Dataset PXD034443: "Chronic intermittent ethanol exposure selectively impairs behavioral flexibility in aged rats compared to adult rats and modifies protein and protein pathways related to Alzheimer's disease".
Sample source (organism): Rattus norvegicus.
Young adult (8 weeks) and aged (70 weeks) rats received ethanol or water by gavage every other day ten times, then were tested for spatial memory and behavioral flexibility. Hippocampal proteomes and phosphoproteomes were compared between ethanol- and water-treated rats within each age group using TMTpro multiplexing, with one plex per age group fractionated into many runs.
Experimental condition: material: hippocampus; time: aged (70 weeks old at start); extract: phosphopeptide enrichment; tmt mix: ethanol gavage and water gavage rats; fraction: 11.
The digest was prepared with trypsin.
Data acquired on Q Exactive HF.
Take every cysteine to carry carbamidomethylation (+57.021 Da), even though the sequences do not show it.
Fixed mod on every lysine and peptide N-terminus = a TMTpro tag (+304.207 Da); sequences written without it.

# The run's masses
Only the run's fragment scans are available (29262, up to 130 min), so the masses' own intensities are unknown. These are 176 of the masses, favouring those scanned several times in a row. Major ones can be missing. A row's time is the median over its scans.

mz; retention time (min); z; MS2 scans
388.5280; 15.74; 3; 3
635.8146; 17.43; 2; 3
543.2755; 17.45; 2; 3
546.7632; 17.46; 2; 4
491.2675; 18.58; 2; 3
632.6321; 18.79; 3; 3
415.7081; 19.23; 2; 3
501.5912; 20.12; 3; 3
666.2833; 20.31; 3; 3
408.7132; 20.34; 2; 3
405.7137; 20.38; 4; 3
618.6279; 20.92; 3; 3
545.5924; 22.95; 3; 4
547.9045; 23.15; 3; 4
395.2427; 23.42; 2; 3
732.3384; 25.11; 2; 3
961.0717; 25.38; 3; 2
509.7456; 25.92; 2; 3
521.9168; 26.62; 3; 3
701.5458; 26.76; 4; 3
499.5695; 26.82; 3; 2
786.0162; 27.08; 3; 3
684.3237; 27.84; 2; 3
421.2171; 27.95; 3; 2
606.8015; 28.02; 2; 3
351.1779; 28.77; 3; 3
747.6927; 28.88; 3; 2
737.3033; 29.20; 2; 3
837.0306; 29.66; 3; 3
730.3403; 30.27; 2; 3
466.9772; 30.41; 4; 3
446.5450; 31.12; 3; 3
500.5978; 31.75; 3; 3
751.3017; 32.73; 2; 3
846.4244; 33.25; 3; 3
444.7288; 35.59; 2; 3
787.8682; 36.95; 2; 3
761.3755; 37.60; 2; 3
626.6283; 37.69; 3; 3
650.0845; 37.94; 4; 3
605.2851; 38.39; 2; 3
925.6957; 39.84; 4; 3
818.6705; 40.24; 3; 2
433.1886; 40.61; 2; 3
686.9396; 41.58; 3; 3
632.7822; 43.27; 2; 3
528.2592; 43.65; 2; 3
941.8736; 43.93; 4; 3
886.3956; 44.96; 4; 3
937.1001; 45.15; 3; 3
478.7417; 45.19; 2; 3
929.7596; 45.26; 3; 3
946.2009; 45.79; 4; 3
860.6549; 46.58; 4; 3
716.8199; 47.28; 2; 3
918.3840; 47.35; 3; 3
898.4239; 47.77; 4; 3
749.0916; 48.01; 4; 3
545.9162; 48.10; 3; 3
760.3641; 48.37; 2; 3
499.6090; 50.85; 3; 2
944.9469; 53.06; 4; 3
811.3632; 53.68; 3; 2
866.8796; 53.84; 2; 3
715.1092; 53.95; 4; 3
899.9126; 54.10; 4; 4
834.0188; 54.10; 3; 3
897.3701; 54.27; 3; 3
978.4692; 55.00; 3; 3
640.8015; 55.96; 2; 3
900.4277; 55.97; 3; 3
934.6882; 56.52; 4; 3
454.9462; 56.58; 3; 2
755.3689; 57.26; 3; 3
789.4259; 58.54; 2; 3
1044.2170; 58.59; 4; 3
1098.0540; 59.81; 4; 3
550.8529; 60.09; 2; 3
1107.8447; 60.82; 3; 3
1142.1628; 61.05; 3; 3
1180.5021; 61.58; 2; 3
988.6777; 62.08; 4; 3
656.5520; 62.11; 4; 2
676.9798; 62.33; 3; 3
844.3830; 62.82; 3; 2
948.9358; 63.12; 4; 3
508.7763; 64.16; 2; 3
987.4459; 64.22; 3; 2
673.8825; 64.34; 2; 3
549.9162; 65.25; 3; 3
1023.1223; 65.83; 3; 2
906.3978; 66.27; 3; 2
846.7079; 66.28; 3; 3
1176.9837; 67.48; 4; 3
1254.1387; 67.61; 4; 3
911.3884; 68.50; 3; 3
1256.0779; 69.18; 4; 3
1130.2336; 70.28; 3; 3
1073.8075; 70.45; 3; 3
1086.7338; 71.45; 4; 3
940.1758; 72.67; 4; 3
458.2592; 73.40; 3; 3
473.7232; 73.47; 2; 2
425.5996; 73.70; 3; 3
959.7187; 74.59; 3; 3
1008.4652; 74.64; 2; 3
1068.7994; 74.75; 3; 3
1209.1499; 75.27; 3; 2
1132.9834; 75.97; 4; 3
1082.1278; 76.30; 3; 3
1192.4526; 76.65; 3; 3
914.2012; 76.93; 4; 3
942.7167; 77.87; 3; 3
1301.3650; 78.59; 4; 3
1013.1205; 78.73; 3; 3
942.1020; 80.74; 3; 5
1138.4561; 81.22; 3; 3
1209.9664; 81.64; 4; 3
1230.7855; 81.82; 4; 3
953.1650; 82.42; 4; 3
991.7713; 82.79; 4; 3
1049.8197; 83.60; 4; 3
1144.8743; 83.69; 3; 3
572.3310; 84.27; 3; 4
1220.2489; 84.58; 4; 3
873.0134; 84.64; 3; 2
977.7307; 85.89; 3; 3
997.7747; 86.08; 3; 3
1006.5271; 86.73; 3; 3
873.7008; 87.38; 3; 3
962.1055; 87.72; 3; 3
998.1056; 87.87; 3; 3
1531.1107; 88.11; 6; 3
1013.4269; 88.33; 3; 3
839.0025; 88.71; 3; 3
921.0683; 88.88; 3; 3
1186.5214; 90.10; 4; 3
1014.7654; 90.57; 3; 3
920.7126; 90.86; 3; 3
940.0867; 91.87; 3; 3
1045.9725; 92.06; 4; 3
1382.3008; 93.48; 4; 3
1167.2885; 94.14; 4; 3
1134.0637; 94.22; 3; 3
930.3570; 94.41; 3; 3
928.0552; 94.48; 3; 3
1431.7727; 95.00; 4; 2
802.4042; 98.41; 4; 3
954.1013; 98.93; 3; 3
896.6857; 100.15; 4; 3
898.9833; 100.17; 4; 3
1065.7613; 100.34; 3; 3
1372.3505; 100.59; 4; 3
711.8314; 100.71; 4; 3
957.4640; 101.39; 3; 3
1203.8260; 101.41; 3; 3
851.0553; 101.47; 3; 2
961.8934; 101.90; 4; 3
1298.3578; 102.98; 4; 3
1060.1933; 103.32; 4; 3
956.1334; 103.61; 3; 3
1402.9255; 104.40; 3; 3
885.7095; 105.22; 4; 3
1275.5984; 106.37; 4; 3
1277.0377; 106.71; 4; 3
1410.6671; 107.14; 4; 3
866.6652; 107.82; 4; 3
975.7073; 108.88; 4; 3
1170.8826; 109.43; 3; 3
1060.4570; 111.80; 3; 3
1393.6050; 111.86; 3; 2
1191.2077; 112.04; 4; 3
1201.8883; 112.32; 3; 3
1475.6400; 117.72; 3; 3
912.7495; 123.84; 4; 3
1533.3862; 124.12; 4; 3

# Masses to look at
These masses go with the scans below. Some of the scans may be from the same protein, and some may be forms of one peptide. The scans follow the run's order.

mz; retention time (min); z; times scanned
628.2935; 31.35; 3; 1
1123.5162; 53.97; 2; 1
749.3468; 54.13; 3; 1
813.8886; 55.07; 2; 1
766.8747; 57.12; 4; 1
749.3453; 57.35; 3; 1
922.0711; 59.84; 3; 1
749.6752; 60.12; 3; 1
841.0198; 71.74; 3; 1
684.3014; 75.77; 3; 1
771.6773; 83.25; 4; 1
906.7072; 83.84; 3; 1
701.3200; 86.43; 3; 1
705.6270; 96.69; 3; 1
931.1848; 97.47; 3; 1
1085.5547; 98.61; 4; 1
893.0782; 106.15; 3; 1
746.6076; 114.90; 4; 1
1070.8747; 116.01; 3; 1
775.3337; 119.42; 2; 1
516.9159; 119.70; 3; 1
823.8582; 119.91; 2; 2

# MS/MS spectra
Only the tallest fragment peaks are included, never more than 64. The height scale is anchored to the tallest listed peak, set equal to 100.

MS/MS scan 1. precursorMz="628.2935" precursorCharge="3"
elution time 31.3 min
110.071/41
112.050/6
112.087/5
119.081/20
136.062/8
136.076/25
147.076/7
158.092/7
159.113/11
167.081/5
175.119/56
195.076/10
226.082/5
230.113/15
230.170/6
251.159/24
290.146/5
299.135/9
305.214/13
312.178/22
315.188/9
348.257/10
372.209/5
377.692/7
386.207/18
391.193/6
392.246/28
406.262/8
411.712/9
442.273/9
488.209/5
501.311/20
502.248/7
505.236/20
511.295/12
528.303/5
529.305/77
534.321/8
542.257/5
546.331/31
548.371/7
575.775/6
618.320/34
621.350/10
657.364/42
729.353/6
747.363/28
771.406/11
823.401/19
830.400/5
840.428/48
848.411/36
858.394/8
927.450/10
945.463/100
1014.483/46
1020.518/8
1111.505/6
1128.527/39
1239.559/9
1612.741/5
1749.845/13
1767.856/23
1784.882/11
Annotated peaks: 175.119 is y1 +R, 290.146 is y2 +D, 391.193 is y3 +T, 505.236 is y4 +N, 618.320 is y5 +L, 747.363 is y6 +E, 848.411 is y7 +T, 945.463 is y8 +P, 392.246 is b1 +S, 529.305 is b2 +H, 657.364 is b3 +Q, 771.406 is b4 +N, 386.207 is b4 2+, 158.092 is y1-NH3, 488.209 is y4-NH3, 729.353 is y6-H2O, 830.400 is y7-H2O, 927.450 is y8-H2O, 1014.483 is y9-H3PO4, 1128.527 is y10-H3PO4, 511.295 is b2-H2O, 377.692 is b4-NH3 2+, 840.428 is b5-H3PO4, 501.311 is a2, 110.071 is H immonium, 112.087 is R-NH3 immonium, 305.214 is whole tag
Candidate: SHQNS[Phospho]PTELNTDR, 99%

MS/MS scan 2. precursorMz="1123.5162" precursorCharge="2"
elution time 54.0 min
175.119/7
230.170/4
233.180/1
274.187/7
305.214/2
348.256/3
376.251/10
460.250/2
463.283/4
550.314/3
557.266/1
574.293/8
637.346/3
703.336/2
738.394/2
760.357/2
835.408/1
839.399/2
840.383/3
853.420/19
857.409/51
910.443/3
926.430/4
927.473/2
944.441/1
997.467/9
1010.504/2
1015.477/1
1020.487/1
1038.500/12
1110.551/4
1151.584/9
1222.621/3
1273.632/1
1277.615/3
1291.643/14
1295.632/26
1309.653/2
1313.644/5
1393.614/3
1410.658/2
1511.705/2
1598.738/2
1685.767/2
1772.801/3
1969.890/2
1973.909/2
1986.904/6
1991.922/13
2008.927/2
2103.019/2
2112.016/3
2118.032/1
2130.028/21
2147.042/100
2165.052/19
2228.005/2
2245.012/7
Annotated peaks: 175.119 is y1 +R, 274.187 is y2 +V, 460.250 is y4 +GE, 574.293 is y5 +N, 703.336 is y6 +E, 760.357 is y7 +G, 857.409 is y8 +P, 1393.614 is y13, 376.251 is b1 +A, 463.283 is b2 +S, 550.314 is b3 +S, 637.346 is b4 +S, 738.394 is b5 +T, 853.420 is b6 +D, 910.443 is b7 +G, 1038.500 is b8 +Q, 1151.584 is b9 +L, 1222.621 is b10 +A, 557.266 is y5-NH3, 839.399 is y8-H2O, 840.383 is y8-NH3, 926.430 is y9-H3PO4, 997.467 is y10-H3PO4, 1110.551 is y11-H3PO4, 1295.632 is y13-H3PO4, 1410.658 is y14-H3PO4, 1511.705 is y15-H3PO4, 1598.738 is y16-H3PO4, 1685.767 is y17-H3PO4, 1772.801 is y18-H3PO4, 835.408 is b6-H2O, 1020.487 is b8-H2O, 1291.643 is b11-H3PO4, 348.256 is a1, 1010.504 is a8, 305.214 is whole tag
Candidate: ASSSTDGQLAS[Phospho]PGENGEVR, 99%

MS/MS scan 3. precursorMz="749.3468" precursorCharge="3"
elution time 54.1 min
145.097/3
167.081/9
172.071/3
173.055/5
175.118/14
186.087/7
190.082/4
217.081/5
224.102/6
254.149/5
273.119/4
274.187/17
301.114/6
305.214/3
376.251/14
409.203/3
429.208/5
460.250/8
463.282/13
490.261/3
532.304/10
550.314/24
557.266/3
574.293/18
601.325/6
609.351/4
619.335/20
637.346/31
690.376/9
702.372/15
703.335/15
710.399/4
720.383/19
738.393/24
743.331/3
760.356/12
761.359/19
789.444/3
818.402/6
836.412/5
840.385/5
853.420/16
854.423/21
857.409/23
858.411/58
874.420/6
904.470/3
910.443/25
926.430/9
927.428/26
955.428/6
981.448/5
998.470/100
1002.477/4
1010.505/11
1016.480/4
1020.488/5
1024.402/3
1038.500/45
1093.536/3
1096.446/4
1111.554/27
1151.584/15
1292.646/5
Same neutral mass as scan 2, at another charge and at about the same time. Shared peaks include that scan's b9, y1, y2, y4, y5, y6, y7 and y8.
Annotated peaks: 175.118 is y1 +R, 274.187 is y2 +V, 460.250 is y4 +GE, 574.293 is y5 +N, 703.335 is y6 +E, 760.356 is y7 +G, 857.409 is y8 +P, 429.208 is y8 2+, 1024.402 is y9 +S[Phospho], 376.251 is b1 +A, 463.282 is b2 +S, 550.314 is b3 +S, 637.346 is b4 +S, 738.393 is b5 +T, 853.420 is b6 +D, 910.443 is b7 +G, 1038.500 is b8 +Q, 1151.584 is b9 +L, 557.266 is y5-NH3, 840.385 is y8-NH3, 926.430 is y9-H3PO4, 532.304 is b3-H2O, 619.335 is b4-H2O, 720.383 is b5-H2O, 1020.488 is b8-H2O, 609.351 is a4, 710.399 is a5, 1010.505 is a8, 172.071 is int(NG), 173.055 is int(DG), 186.087 is int(GQ), 217.081 is int(TD), 301.114 is int(DGQ), 305.214 is whole tag
Candidate: ASSSTDGQLAS[Phospho]PGENGEVR, 99%

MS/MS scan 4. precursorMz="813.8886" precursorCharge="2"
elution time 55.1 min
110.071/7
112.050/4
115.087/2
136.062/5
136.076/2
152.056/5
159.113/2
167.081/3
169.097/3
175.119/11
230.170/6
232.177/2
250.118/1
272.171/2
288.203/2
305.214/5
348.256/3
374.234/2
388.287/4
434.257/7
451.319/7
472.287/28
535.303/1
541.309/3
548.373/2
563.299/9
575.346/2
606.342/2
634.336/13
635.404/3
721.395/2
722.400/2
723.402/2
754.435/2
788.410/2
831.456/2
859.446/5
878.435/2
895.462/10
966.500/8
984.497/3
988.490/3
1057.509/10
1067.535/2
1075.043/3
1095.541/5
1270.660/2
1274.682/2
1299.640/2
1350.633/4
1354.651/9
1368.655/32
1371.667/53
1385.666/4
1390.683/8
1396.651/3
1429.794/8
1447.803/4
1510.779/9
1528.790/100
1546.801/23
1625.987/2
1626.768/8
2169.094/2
Annotated peaks: 175.119 is y1 +R, 288.203 is y2 +L, 472.287 is y4 +PS, 434.257 is b1 +E, 563.299 is b2 +E, 634.336 is b3 +A, 788.410 is b5 +PG, 859.446 is b6 +A, 988.490 is b7 +E, 541.309 is y5-H3PO4, 895.462 is y9-H3PO4, 966.500 is y10-H3PO4, 1095.541 is y11-H3PO4, 1057.509 is b8-H3PO4, 535.303 is a2, 606.342 is a3, 831.456 is a6, 1626.768 is parent, 305.214 is whole tag
Candidate: EEAPGAES[Phospho]PSLR, 99%

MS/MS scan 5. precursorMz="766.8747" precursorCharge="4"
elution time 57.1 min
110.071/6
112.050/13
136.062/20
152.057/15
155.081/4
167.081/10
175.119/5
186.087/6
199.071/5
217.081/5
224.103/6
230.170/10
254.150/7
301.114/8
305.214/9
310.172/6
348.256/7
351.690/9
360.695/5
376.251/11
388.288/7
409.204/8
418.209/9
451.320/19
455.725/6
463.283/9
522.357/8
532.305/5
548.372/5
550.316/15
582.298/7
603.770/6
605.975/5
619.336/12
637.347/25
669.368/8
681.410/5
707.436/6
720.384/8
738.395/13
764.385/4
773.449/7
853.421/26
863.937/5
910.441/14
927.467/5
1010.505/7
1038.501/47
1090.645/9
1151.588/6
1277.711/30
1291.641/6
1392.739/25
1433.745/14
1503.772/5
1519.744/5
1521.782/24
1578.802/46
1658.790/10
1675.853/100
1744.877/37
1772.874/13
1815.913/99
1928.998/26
Annotated peaks: 451.320 is y1 +K, 522.357 is y2 +A, 707.436 is y4 +GQ, 376.251 is b1 +A, 463.283 is b2 +S, 550.316 is b3 +S, 637.347 is b4 +S, 738.395 is b5 +T, 853.421 is b6 +D, 910.441 is b7 +G, 1038.501 is b8 +Q, 1151.588 is b9 +L, 1503.772 is y11-NH3, 532.305 is b3-H2O, 619.336 is b4-H2O, 720.384 is b5-H2O, 1291.641 is b11-H3PO4, 348.256 is a1, 1010.505 is a8, 301.114 is int(DGQ), 305.214 is whole tag
Candidate: ASSSTDGQLAS[Phospho]PGEN[Deamidated]GEVRQGQAK via the M+1 peak, 45%; or ASSSTDGQLAS[Phospho]PGENGEVRQ[Deamidated]GQAK via the M+1 peak, 40%; or none of these, 15%

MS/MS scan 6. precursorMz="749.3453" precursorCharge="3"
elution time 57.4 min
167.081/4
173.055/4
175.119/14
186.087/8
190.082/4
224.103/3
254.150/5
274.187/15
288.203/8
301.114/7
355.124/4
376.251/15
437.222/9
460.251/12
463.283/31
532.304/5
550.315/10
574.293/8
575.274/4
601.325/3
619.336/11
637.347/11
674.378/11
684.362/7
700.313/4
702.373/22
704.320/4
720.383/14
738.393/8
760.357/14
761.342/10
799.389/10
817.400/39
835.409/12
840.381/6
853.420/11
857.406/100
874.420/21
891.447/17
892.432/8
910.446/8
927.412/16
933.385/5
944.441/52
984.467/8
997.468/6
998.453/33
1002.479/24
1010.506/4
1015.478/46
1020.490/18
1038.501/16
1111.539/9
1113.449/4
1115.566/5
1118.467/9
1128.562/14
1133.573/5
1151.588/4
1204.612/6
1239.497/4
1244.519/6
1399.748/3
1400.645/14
The same neutral mass as scan 2, at another charge, but 3 min later. A modification may sit on another residue here, which would move the fragments between the two sites. Recurring here: scan 2's b3, b4, y1, y2, y4, y5, y7 and y8.
Annotated peaks: 175.119 is y1 +R, 274.187 is y2 +V, 460.251 is y4 +GE, 574.293 is y5 +N, 760.357 is y7 +GE, 857.406 is y8 +P, 944.441 is y9 +S, 1015.478 is y10 +A, 1128.562 is y11 +L, 376.251 is b1 +A, 463.283 is b2 +S, 550.315 is b3 +S, 637.347 is b4 +S, 933.385 is b6 +T[Phospho]D, 1118.467 is b8 +GQ, 840.381 is y8-NH3, 927.412 is y9-NH3, 997.468 is y10-H2O, 998.453 is y10-NH3, 1111.539 is y11-NH3, 532.304 is b3-H2O, 619.336 is b4-H2O, 720.383 is b5-H3PO4, 835.409 is b6-H3PO4, 892.432 is b7-H3PO4, 1020.490 is b8-H3PO4, 1133.573 is b9-H3PO4, 1204.612 is b10-H3PO4, 173.055 is int(DG), 186.087 is int(GQ), 301.114 is int(DGQ)
Candidate: ASSST[Phospho]DGQLASPGENGEVR, 85%; or ASSS[Phospho]TDGQLASPGENGEVR, 15%

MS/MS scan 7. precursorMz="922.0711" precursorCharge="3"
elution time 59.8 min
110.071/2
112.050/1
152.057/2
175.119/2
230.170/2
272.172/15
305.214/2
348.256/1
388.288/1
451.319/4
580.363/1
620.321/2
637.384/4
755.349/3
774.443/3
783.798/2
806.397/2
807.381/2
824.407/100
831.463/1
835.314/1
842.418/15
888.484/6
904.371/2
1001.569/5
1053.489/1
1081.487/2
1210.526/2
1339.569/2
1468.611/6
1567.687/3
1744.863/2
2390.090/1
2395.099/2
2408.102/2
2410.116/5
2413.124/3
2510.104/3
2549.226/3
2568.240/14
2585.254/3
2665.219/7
Annotated peaks: 451.319 is y1 +K, 580.363 is y2 +E, 637.384 is y3 +G, 774.443 is y4 +H, 831.463 is y5 +G, 888.484 is y6 +G, 1001.569 is y7 +L, 620.321 is b3 +AED, 783.798 is b11-H3PO4 2+, 348.256 is a1, 110.071 is H immonium, 305.214 is whole tag
Candidate: AEDS[Phospho]S[Phospho]EGHEEEVLGGHGEK, 90%

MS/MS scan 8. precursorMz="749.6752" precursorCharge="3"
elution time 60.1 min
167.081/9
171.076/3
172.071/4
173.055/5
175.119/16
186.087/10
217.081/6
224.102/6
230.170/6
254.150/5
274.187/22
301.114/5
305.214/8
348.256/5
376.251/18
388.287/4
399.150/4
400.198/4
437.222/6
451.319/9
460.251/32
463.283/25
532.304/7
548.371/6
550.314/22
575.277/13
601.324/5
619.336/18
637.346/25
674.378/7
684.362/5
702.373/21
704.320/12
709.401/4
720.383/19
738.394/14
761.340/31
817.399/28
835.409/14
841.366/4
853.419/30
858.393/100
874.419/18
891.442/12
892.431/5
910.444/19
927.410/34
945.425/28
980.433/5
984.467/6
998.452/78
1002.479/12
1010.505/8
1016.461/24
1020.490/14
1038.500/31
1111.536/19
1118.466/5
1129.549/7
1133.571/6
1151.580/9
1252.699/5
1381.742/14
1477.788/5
Compared with scan 3, this peptide measures about 0.99 Da heavier. Recurring here: scan 3's b5, b6, b7, b8, b9, y1, y2 and y4. Moved by the same mass: scan 3's y5 to 575.277, y6 to 704.320, y7 to 761.340, y8 to 858.393.
Annotated peaks: 175.119 is y1 +R, 274.187 is y2 +V, 460.251 is y4 +GE, 575.277 is y5 +N[Deamidated], 704.320 is y6 +E, 761.340 is y7 +G, 858.393 is y8 +P, 376.251 is b1 +A, 463.283 is b2 +S, 550.314 is b3 +S, 637.346 is b4 +S, 738.394 is b5 +T, 853.419 is b6 +D, 910.444 is b7 +G, 1038.500 is b8 +Q, 1151.580 is b9 +L, 841.366 is y8-NH3, 927.410 is y9-H3PO4, 998.452 is y10-H3PO4, 1111.536 is y11-H3PO4, 532.304 is b3-H2O, 619.336 is b4-H2O, 720.383 is b5-H2O, 835.409 is b6-H2O, 892.431 is b7-H2O, 1020.490 is b8-H2O, 1133.571 is b9-H2O, 348.256 is a1, 1010.505 is a8, 173.055 is int(DG), 186.087 is int(GQ), 217.081 is int(TD), 301.114 is int(DGQ), 399.150 is int(PGEN[Deamidated]), 305.214 is whole tag
Candidate: ASSSTDGQLAS[Phospho]PGEN[Deamidated]GEVR, 90%

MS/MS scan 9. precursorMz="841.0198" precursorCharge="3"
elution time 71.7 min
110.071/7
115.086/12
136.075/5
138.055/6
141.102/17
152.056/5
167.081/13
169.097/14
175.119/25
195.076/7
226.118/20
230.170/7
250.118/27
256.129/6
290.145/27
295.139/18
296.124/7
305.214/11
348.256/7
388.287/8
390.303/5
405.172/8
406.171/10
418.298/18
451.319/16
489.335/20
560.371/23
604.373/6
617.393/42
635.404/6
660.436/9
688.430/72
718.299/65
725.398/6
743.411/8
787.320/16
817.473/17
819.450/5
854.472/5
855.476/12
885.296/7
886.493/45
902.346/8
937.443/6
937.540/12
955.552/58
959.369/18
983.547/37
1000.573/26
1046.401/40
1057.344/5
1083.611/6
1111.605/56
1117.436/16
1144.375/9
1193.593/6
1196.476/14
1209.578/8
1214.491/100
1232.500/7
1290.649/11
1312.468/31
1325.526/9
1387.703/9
Annotated peaks: 175.119 is y1 +R, 290.145 is y2 +D, 405.172 is y3 +D, 718.299 is y6 +PSE, 885.296 is y7 +S[Phospho], 1057.344 is y9 +GN[Deamidated], 1144.375 is y10 +S, 1312.468 is y12 +PA, 418.298 is b1 +L, 489.335 is b2 +A, 560.371 is b3 +A, 617.393 is b4 +G, 688.430 is b5 +A, 817.473 is b6 +E, 1209.578 is b9 +S[Phospho]PQ, 787.320 is y7-H3PO4, 902.346 is y8-H3PO4, 959.369 is y9-H3PO4, 1046.401 is y10-H3PO4, 1117.436 is y11-H3PO4, 1214.491 is y12-H3PO4, 886.493 is b7-H3PO4, 983.547 is b8-H3PO4, 1111.605 is b9-H3PO4, 390.303 is a1, 660.436 is a5, 141.102 is int(PA-CO), 169.097 is int(PA), 226.118 is int(PQ), 256.129 is int(PAS), 305.214 is whole tag
Candidate: LAAGAES[Phospho]PQPASGN[Deamidated]S[Phospho]PSEDDR, 90%

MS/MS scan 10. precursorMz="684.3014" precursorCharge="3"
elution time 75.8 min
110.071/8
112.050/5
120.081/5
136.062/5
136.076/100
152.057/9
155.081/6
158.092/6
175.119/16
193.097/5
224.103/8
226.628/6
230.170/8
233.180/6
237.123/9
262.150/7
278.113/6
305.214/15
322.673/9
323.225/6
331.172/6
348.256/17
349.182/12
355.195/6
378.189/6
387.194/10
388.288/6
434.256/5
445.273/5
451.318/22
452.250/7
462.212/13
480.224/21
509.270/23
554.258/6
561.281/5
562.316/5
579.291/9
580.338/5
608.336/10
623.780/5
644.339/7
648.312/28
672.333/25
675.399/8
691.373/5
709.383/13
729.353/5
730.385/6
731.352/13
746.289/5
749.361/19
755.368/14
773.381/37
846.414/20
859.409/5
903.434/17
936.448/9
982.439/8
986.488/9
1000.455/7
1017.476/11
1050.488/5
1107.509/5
Annotated peaks: 175.119 is y1 +R, 262.150 is y2 +S, 349.182 is y3 +S, 480.224 is y4 +M, 579.291 is y5 +V, 746.289 is y6 +S[Phospho], 452.250 is b1 +M[Oxidation], 509.270 is b2 +G, 672.333 is b3 +Y, 773.381 is b4 +T, 936.448 is b5 +Y, 1050.488 is b6 +N, 1107.509 is b7 +G, 158.092 is y1-NH3, 331.172 is y3-H2O, 462.212 is y4-H2O, 561.281 is y5-H2O, 648.312 is y6-H3PO4, 749.361 is y7-H3PO4, 846.414 is y8-H3PO4, 903.434 is y9-H3PO4, 1017.476 is y10-H3PO4, 445.273 is b2-CH4SO, 608.336 is b3-CH4SO, 709.383 is b4-CH4SO, 755.368 is b4-H2O, 986.488 is b6-CH4SO, 644.339 is a3, 155.081 is int(GP), 278.113 is int(YN), 136.076 is Y immonium, 305.214 is whole tag
Candidate: M[Oxidation]GYTYNGPTS[Phospho]VMSSR, 85%; or M[Oxidation]GYTYNGPTSVMS[Phospho]SR, 10%

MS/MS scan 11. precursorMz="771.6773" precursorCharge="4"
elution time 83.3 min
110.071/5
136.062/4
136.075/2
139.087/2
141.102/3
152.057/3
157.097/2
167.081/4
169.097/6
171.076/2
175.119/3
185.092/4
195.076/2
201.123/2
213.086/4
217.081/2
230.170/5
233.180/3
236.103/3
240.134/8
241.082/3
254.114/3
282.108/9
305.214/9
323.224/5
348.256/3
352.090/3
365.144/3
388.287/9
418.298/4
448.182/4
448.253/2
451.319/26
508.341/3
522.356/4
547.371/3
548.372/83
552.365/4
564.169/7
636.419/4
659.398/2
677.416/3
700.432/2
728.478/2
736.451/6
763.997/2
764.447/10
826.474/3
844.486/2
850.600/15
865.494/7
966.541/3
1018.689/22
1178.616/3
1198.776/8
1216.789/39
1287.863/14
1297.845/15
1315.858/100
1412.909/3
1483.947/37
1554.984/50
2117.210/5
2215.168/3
Annotated peaks: 451.319 is y1 +K, 548.372 is y2 +P, 677.416 is y3 +E, 764.447 is y4 +S, 865.494 is y5 +T, 966.541 is y6 +T, 1178.616 is y8 +PD, 418.298 is b1 +L, 850.600 is b2 +K, 1018.689 is b4 +PA, 1216.789 is b6 +PT, 1315.858 is b7 +V, 1412.909 is b8 +P, 1483.947 is b9 +A, 1554.984 is b10 +A, 659.398 is y3-H2O, 1198.776 is b6-H2O, 1297.845 is b7-H2O, 1287.863 is a7, 141.102 is int(PA-CO), 157.097 is int(PS-CO), 167.081 is int(PS-H2O), 169.097 is int(PA), 185.092 is int(PS), 201.123 is int(TV), 213.086 is int(PD), 217.081 is int(DT), 240.134 is int(PAA), 352.090 is int(PSS[Phospho]), 564.169 is int(PSS[Phospho]PD), 305.214 is whole tag
Candidate: LKPAPTVPAAPSS[Phospho]PDTTSEPK, 80%; or LKPAPTVPAAPS[Phospho]SPDTTSEPK, 20%

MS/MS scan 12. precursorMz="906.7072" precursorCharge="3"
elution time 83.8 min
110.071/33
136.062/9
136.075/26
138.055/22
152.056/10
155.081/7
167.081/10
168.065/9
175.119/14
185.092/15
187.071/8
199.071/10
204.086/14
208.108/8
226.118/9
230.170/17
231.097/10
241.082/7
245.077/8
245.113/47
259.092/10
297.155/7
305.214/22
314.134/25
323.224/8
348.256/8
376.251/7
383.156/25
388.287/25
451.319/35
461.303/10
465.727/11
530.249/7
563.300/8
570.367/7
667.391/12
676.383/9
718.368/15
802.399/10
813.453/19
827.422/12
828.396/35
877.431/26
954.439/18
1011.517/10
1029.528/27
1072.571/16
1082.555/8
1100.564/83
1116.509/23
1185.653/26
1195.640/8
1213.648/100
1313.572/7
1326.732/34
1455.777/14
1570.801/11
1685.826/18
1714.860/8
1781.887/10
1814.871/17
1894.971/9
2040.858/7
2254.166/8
Annotated peaks: 175.119 is y1 +R, 828.396 is y7, 376.251 is b1 +A, 877.431 is b6, 954.439 is y9-H3PO4, 802.399 is b5-H2O, 348.256 is a1, 136.075 is Y immonium, 305.214 is whole tag
Candidate: AENNSGVES[Phospho]SSGYGS[Phospho]PGPTWDR, 20%; or AENNSGVESS[Phospho]SGYGS[Phospho]PGPTWDR, 15%; or AENNSGVESSS[Phospho]GYGS[Phospho]PGPTWDR, 15%; or none of these, 50%

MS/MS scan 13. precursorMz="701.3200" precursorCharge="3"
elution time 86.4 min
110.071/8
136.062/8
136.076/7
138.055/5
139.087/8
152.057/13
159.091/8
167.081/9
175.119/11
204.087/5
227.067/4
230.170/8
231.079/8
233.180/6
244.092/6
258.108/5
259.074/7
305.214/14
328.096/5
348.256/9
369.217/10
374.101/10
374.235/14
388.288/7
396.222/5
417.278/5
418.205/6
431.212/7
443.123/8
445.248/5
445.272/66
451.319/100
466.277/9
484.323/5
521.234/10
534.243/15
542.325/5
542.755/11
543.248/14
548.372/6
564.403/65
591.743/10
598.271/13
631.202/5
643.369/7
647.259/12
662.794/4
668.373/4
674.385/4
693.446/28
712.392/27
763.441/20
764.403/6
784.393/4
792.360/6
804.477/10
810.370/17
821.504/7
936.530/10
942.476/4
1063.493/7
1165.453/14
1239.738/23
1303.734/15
Annotated peaks: 451.319 is y1 +K, 564.403 is y2 +L, 693.446 is y3 +E, 821.504 is y4 +Q, 936.530 is y5 +D, 543.248 is b2 +S[Phospho]A, 804.477 is y4-NH3, 445.272 is b2-H3PO4, 542.325 is b3-H3PO4, 643.369 is b4-H3PO4, 810.370 is b5-H3PO4, 244.092 is int(DQ), 258.108 is int(QE), 305.214 is whole tag
Candidate: S[Phospho]APTS[Phospho]PCDQELK via the M+1 peak, 95%

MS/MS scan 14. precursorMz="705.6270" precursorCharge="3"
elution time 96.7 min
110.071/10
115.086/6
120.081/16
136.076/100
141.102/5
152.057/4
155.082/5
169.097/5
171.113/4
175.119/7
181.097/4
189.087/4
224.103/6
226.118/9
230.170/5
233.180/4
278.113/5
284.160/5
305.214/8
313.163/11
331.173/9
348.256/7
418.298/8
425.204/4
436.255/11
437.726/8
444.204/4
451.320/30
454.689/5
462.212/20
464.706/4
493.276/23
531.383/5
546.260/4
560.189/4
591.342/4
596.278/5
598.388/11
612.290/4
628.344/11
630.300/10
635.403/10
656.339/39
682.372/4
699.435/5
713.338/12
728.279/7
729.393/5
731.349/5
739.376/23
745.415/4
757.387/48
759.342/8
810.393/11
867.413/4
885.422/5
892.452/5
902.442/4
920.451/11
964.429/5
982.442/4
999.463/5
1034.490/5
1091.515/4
Annotated peaks: 175.119 is y1 +R, 560.189 is y4 +MSS[Phospho], 436.255 is b1 +M, 493.276 is b2 +G, 656.339 is b3 +Y, 757.387 is b4 +T, 920.451 is b5 +Y, 1034.490 is b6 +N, 1091.515 is b7 +G, 331.173 is y3-H3PO4, 462.212 is y4-H3PO4, 728.279 is y6-H3PO4, 739.376 is b4-H2O, 902.442 is b5-H2O, 628.344 is a3, 729.393 is a4, 892.452 is a5, 155.082 is int(GP), 278.113 is int(YN), 136.076 is Y immonium, 305.214 is whole tag
Candidate: MGYTYNGPTS[Phospho]VMSS[Phospho]R, 55%; or MGYTYNGPTS[Phospho]VMS[Phospho]SR, 40%

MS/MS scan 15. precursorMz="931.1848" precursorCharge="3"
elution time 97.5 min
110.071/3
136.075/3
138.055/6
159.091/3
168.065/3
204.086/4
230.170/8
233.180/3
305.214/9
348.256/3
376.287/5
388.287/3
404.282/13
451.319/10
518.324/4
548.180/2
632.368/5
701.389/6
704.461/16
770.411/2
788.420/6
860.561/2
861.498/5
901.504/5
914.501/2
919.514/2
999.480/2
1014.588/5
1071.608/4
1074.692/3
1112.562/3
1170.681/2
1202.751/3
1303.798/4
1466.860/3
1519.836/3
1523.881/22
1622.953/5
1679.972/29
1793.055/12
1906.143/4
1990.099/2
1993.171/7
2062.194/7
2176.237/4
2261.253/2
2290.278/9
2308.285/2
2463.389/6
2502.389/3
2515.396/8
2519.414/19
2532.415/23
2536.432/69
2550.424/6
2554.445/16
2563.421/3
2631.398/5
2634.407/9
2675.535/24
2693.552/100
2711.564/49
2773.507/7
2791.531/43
Annotated peaks: 451.319 is y1 +K, 704.461 is y4 +PGV, 860.561 is y5 +R, 1074.692 is y7 +TL, 1202.751 is y8 +Q, 1303.798 is y9 +T, 1466.860 is y10 +Y, 1523.881 is y11 +G, 1622.953 is y12 +V, 1679.972 is y13 +G, 1793.055 is y14 +I, 1906.143 is y15 +L, 1993.171 is y16 +S, 404.282 is b1 +V, 518.324 is b2 +N, 632.368 is b3 +N, 999.480 is b6 +S[Phospho]SL, 1112.562 is b7 +I, 2062.194 is y17-H3PO4, 2176.237 is y18-H3PO4, 2290.278 is y19-H3PO4, 701.389 is b4-H3PO4, 788.420 is b5-H3PO4, 901.504 is b6-H3PO4, 1014.588 is b7-H3PO4, 1071.608 is b8-H3PO4, 1170.681 is b9-H3PO4, 1990.099 is b16-H3PO4, 376.287 is a1, 2791.531 is parent, 136.075 is Y immonium, 305.214 is whole tag
Candidate: VNNS[Phospho]SLIGVGYTQTLRPGVK, 80%; or VNNSS[Phospho]LIGVGYTQTLRPGVK, 15%

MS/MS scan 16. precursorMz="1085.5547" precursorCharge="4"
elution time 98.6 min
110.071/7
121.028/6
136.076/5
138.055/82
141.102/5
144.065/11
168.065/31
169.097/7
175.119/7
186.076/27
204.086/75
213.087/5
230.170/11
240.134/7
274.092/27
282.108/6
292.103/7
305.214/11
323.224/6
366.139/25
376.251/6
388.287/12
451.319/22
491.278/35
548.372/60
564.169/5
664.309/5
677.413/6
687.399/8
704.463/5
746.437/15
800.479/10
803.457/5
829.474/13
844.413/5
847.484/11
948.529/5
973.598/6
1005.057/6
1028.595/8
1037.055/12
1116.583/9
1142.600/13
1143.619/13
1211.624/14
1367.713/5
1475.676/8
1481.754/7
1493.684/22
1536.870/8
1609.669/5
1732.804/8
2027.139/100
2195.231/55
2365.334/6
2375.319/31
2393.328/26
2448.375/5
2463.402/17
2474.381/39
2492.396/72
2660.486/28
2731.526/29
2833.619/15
Annotated peaks: 451.319 is y1 +K, 548.372 is y2 +P, 677.413 is y3 +E, 844.413 is y4 +S[Phospho], 1609.669 is y11, 376.251 is b1 +A, 491.278 is b2 +D, 687.399 is b4 +PV, 800.479 is b5 +L, 1028.595 is b7 +LN[Deamidated], 746.437 is y4-H3PO4, 847.484 is y5-H3PO4, 948.529 is y6-H3PO4, 664.309 is y9-H2O 2+, 2375.319 is b17-NH3, 2474.381 is b18-NH3, 240.134 is int(PAA), 564.169 is int(PS[Phospho]SPD), 110.071 is H immonium, 305.214 is whole tag
Candidate: ADPVLLN[Deamidated]NHSNLKPAPTVPAAPS[Phospho]SPDTTS[Phospho]EPK, 80%; or none of these, 20%

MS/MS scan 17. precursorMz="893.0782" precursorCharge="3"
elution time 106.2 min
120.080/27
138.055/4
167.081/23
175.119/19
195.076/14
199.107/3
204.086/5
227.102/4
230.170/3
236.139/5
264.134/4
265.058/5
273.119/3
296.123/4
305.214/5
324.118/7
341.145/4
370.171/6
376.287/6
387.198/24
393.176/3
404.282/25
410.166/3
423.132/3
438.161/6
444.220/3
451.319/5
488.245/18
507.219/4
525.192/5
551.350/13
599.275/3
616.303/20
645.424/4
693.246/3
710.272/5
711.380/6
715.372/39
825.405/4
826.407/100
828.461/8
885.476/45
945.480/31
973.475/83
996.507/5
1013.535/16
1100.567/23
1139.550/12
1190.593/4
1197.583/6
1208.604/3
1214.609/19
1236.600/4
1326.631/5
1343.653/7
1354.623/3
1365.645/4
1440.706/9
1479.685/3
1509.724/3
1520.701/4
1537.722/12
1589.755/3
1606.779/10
Annotated peaks: 175.119 is y1 +R, 387.198 is y3 +PD, 488.245 is y4 +T, 616.303 is y5 +Q, 715.372 is y6 +V, 828.461 is y7 +I, 885.476 is y8 +G, 1013.535 is y9 +Q, 1100.567 is y10 +S, 1214.609 is y11 +N, 1343.653 is y12 +E, 1440.706 is y13 +P, 404.282 is b1 +V, 551.350 is b2 +F, 711.380 is b3 +C, 826.407 is b4 +D, 973.475 is b5 +F, 273.119 is y2-NH3, 370.171 is y3-NH3, 599.275 is y5-NH3, 996.507 is y9-NH3, 1197.583 is y11-NH3, 1326.631 is y12-NH3, 1509.724 is y14-H3PO4, 1606.779 is y15-H3PO4, 1139.550 is b7-H3PO4, 1236.600 is b8-H3PO4, 1365.645 is b9-H3PO4, 1479.685 is b10-H3PO4, 376.287 is a1, 945.480 is a5, 199.107 is int(TP), 227.102 is int(PE), 265.058 is int(PS[Phospho]), 341.145 is int(PEN), 423.132 is int(FCD), 120.080 is F immonium, 305.214 is whole tag
Candidate: VFCDFPS[Phospho]PENSQGIVQTPDR, 99%

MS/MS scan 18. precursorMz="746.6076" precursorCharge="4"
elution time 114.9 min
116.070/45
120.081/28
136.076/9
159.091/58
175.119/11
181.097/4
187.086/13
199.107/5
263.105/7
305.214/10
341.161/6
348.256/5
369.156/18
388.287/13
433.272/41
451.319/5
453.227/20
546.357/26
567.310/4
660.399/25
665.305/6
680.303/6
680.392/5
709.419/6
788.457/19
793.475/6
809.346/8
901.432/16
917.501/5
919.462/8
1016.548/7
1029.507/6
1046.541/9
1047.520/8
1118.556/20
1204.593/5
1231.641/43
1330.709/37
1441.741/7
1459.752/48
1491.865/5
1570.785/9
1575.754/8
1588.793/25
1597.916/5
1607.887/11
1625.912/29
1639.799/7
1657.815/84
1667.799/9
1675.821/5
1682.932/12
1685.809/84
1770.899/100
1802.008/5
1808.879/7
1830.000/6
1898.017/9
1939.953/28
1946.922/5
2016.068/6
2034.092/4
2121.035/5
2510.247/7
Annotated peaks: 116.070 is y1 +P, 263.105 is y2 +M[Oxidation], 433.272 is b1 +Q, 546.357 is b2 +I, 660.399 is b3 +N, 788.457 is b4 +Q, 917.501 is b5 +E, 1046.541 is b6 +E, 1625.912 is b8 +FK, 1682.932 is b9 +G, 1830.000 is b10 +F, 199.107 is y2-CH4SO, 1029.507 is b6-NH3, 1607.887 is b8-H2O, 2510.247 is b16-H3PO4, 1597.916 is a8, 1802.008 is a10, 709.419 is int(EFK), 120.081 is F immonium, 136.076 is Y immonium, 305.214 is whole tag
Candidate: QINQEEFKGFS[Phospho]YFGEDLM[Oxidation]P, 85%; or QINQEEFKGFSY[Phospho]FGEDLM[Oxidation]P, 10%

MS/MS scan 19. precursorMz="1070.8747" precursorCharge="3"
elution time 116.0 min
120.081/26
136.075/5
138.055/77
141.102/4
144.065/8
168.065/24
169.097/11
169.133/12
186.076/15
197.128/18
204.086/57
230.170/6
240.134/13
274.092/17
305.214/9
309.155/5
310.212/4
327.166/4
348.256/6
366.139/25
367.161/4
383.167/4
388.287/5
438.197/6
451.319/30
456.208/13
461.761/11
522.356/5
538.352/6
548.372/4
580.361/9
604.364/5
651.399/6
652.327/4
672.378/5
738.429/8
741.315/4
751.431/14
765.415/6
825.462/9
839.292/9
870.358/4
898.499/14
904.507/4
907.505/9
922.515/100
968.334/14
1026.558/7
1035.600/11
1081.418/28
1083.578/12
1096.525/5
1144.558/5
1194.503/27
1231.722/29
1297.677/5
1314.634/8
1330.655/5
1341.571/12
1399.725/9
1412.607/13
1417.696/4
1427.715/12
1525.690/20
Annotated peaks: 451.319 is y1 +K, 538.352 is y2 +S, 922.515 is b6, 1035.600 is b7 +I, 1297.677 is y20-H3PO4 2+, 120.081 is F immonium, 305.214 is whole tag
Candidate: ITSNAMINACRDFLMLAQT[Phospho]HSK, 35%; or ITS[Phospho]NAMINACRDFLMLAQTHSK, 5%; or none of these, 60%

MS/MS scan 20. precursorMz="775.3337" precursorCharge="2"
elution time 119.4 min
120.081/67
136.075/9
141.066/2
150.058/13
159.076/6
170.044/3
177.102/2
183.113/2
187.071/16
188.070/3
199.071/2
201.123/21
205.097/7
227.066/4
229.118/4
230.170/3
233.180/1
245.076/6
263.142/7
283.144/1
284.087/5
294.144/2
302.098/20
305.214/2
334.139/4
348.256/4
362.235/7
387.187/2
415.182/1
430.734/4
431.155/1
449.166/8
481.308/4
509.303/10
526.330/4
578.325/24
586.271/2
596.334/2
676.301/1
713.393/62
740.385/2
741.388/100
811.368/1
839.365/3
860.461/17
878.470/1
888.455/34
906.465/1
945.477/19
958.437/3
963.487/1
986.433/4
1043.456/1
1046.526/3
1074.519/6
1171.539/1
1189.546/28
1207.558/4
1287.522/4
Annotated peaks: 150.058 is y1 +M, 263.142 is y2 +L, 362.235 is b1 +G, 509.303 is b2 +F, 676.301 is b3 +S[Phospho], 839.365 is b4 +Y, 986.433 is b5 +F, 1043.456 is b6 +G, 1287.522 is b8 +ED, 578.325 is b3-H3PO4, 741.388 is b4-H3PO4, 888.455 is b5-H3PO4, 945.477 is b6-H3PO4, 1074.519 is b7-H3PO4, 1189.546 is b8-H3PO4, 481.308 is a2, 811.368 is a4, 958.437 is a5, 159.076 is int(GE-CO), 177.102 is int(FG-CO), 187.071 is int(GE), 201.123 is int(DL-CO), 205.097 is int(FG), 227.066 is int(ED-H2O), 229.118 is int(DL), 245.076 is int(ED), 284.087 is int(GED-H2O), 302.098 is int(GED), 334.139 is int(FGE), 415.182 is int(GEDL), 449.166 is int(FGED), 120.081 is F immonium, 136.075 is Y immonium, 305.214 is whole tag
Candidate: GFS[Phospho]YFGEDLM, 99%

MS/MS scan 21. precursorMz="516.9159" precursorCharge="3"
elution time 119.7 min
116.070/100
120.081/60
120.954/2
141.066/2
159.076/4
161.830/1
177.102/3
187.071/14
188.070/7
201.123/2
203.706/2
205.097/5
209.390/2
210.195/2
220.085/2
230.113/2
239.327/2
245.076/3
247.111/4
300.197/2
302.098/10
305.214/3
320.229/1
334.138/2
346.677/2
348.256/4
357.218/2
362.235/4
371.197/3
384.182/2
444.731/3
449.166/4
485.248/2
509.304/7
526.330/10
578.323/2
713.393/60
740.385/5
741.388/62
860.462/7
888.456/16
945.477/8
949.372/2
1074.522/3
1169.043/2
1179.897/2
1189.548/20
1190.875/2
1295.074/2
Annotated peaks: 116.070 is y1 +P, 247.111 is y2 +M, 362.235 is b1 +G, 509.304 is b2 +F, 578.323 is b3 +S[Dehydrated], 741.388 is b4 +Y, 888.456 is b5 +F, 945.477 is b6 +G, 1074.522 is b7 +E, 1189.548 is b8 +D, 713.393 is a4, 860.462 is a5, 159.076 is int(GE-CO), 177.102 is int(FG-CO), 187.071 is int(GE), 205.097 is int(FG), 245.076 is int(ED), 302.098 is int(GED), 334.138 is int(FGE), 449.166 is int(FGED), 120.081 is F immonium, 305.214 is whole tag
Candidate: GFS[Dehydrated]YFGEDLMP, 90%

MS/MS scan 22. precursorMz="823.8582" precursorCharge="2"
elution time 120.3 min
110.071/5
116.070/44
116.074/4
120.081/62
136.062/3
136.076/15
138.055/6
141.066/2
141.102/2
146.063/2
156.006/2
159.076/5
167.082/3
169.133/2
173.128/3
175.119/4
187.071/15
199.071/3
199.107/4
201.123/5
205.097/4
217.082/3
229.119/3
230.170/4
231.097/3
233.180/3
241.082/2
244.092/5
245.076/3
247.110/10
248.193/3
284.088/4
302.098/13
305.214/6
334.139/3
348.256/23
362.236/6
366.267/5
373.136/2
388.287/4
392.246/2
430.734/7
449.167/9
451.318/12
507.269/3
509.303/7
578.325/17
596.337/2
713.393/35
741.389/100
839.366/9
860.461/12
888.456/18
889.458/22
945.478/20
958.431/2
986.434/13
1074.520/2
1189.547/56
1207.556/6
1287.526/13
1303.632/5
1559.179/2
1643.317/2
Against scan 20, the neutral mass is about 97.05 Da heavier. Recurring here: that scan's b1, b2, b4, b5 and b8. Shifted by that mass: scan 20's y1 to 247.110 (y2 here).
Annotated peaks: 116.070 is y1 +P, 247.110 is y2 +M, 362.236 is b1 +G, 509.303 is b2 +F, 839.366 is b4 +S[Phospho]Y, 986.434 is b5 +F, 1287.526 is b8 +GED, 578.325 is b3-H3PO4, 741.389 is b4-H3PO4, 888.456 is b5-H3PO4, 945.478 is b6-H3PO4, 1074.520 is b7-H3PO4, 1189.547 is b8-H3PO4, 159.076 is int(GE-CO), 187.071 is int(GE), 201.123 is int(DL-CO), 205.097 is int(FG), 217.082 is int(ED-CO), 229.119 is int(DL), 245.076 is int(ED), 284.088 is int(GED-H2O), 302.098 is int(GED), 334.139 is int(FGE), 449.167 is int(FGED), 120.081 is F immonium, 136.076 is Y immonium, 305.214 is whole tag
Candidate: GFS[Phospho]YFGEDLMP, 99%

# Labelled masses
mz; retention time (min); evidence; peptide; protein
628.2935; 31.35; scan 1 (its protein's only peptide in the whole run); SHQNS[Phospho]PTELNTDR; Rbl2 (rests on one peptide)
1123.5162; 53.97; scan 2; ASSSTDGQLAS[Phospho]PGENGEVR; Prkce
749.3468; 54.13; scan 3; ASSSTDGQLAS[Phospho]PGENGEVR; Prkce
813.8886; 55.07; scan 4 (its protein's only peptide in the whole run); EEAPGAES[Phospho]PSLR; Tmub1 (rests on one peptide)
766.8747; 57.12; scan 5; ASSSTDGQLAS[Phospho]PGEN[Deamidated]GEVRQGQAK via the M+1 peak (uncertain); Prkce
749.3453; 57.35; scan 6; ASSST[Phospho]DGQLASPGENGEVR (site uncertain); Prkce
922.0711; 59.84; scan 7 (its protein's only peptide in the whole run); AEDS[Phospho]S[Phospho]EGHEEEVLGGHGEK; Ptprn (rests on one peptide)
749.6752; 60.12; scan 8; ASSSTDGQLAS[Phospho]PGEN[Deamidated]GEVR; Prkce
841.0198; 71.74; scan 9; LAAGAES[Phospho]PQPASGN[Deamidated]S[Phospho]PSEDDR; Prkce
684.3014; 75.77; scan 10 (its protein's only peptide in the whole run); M[Oxidation]GYTYNGPTS[Phospho]VMSSR (site uncertain); Cldn10 (rests on one peptide)
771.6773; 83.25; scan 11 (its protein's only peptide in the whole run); LKPAPTVPAAPSS[Phospho]PDTTSEPK (site uncertain); Cend1 (rests on one peptide)
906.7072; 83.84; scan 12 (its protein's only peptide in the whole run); AENNSGVES[Phospho]SSGYGS[Phospho]PGPTWDR (only a guess); Dhx9, if the peptide is right (rests on one peptide)
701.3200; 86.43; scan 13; S[Phospho]APTS[Phospho]PCDQELK via the M+1 peak; Prkce
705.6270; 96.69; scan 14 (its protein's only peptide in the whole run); MGYTYNGPTS[Phospho]VMSS[Phospho]R (site uncertain); Cldn10 (rests on one peptide)
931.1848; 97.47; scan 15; VNNS[Phospho]SLIGVGYTQTLRPGVK (site uncertain); Vdac2
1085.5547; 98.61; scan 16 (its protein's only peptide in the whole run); ADPVLLN[Deamidated]NHSNLKPAPTVPAAPS[Phospho]SPDTTS[Phospho]EPK (uncertain); Cend1, if the peptide is right (rests on one peptide)
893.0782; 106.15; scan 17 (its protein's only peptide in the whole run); VFCDFPS[Phospho]PENSQGIVQTPDR; Gprin3 (rests on one peptide)
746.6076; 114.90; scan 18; QINQEEFKGFS[Phospho]YFGEDLM[Oxidation]P (site uncertain); Prkce
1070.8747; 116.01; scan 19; ITSNAMINACRDFLMLAQT[Phospho]HSK (only a guess); Osbp, if the peptide is right
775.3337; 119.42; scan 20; GFS[Phospho]YFGEDLM; Prkce
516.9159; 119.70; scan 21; GFS[Dehydrated]YFGEDLMP; Prkce
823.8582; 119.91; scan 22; GFS[Phospho]YFGEDLMP; Prkce

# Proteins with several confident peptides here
- Scans 2, 3, 5, 6, 8, 9, 13, 18, 20, 21 and 22: 7 peptides of Protein kinase C epsilon type (Prkce, P09216). These scans cover residues 323-343, 346-357, 378-401 and 719-737 of its 737 residues.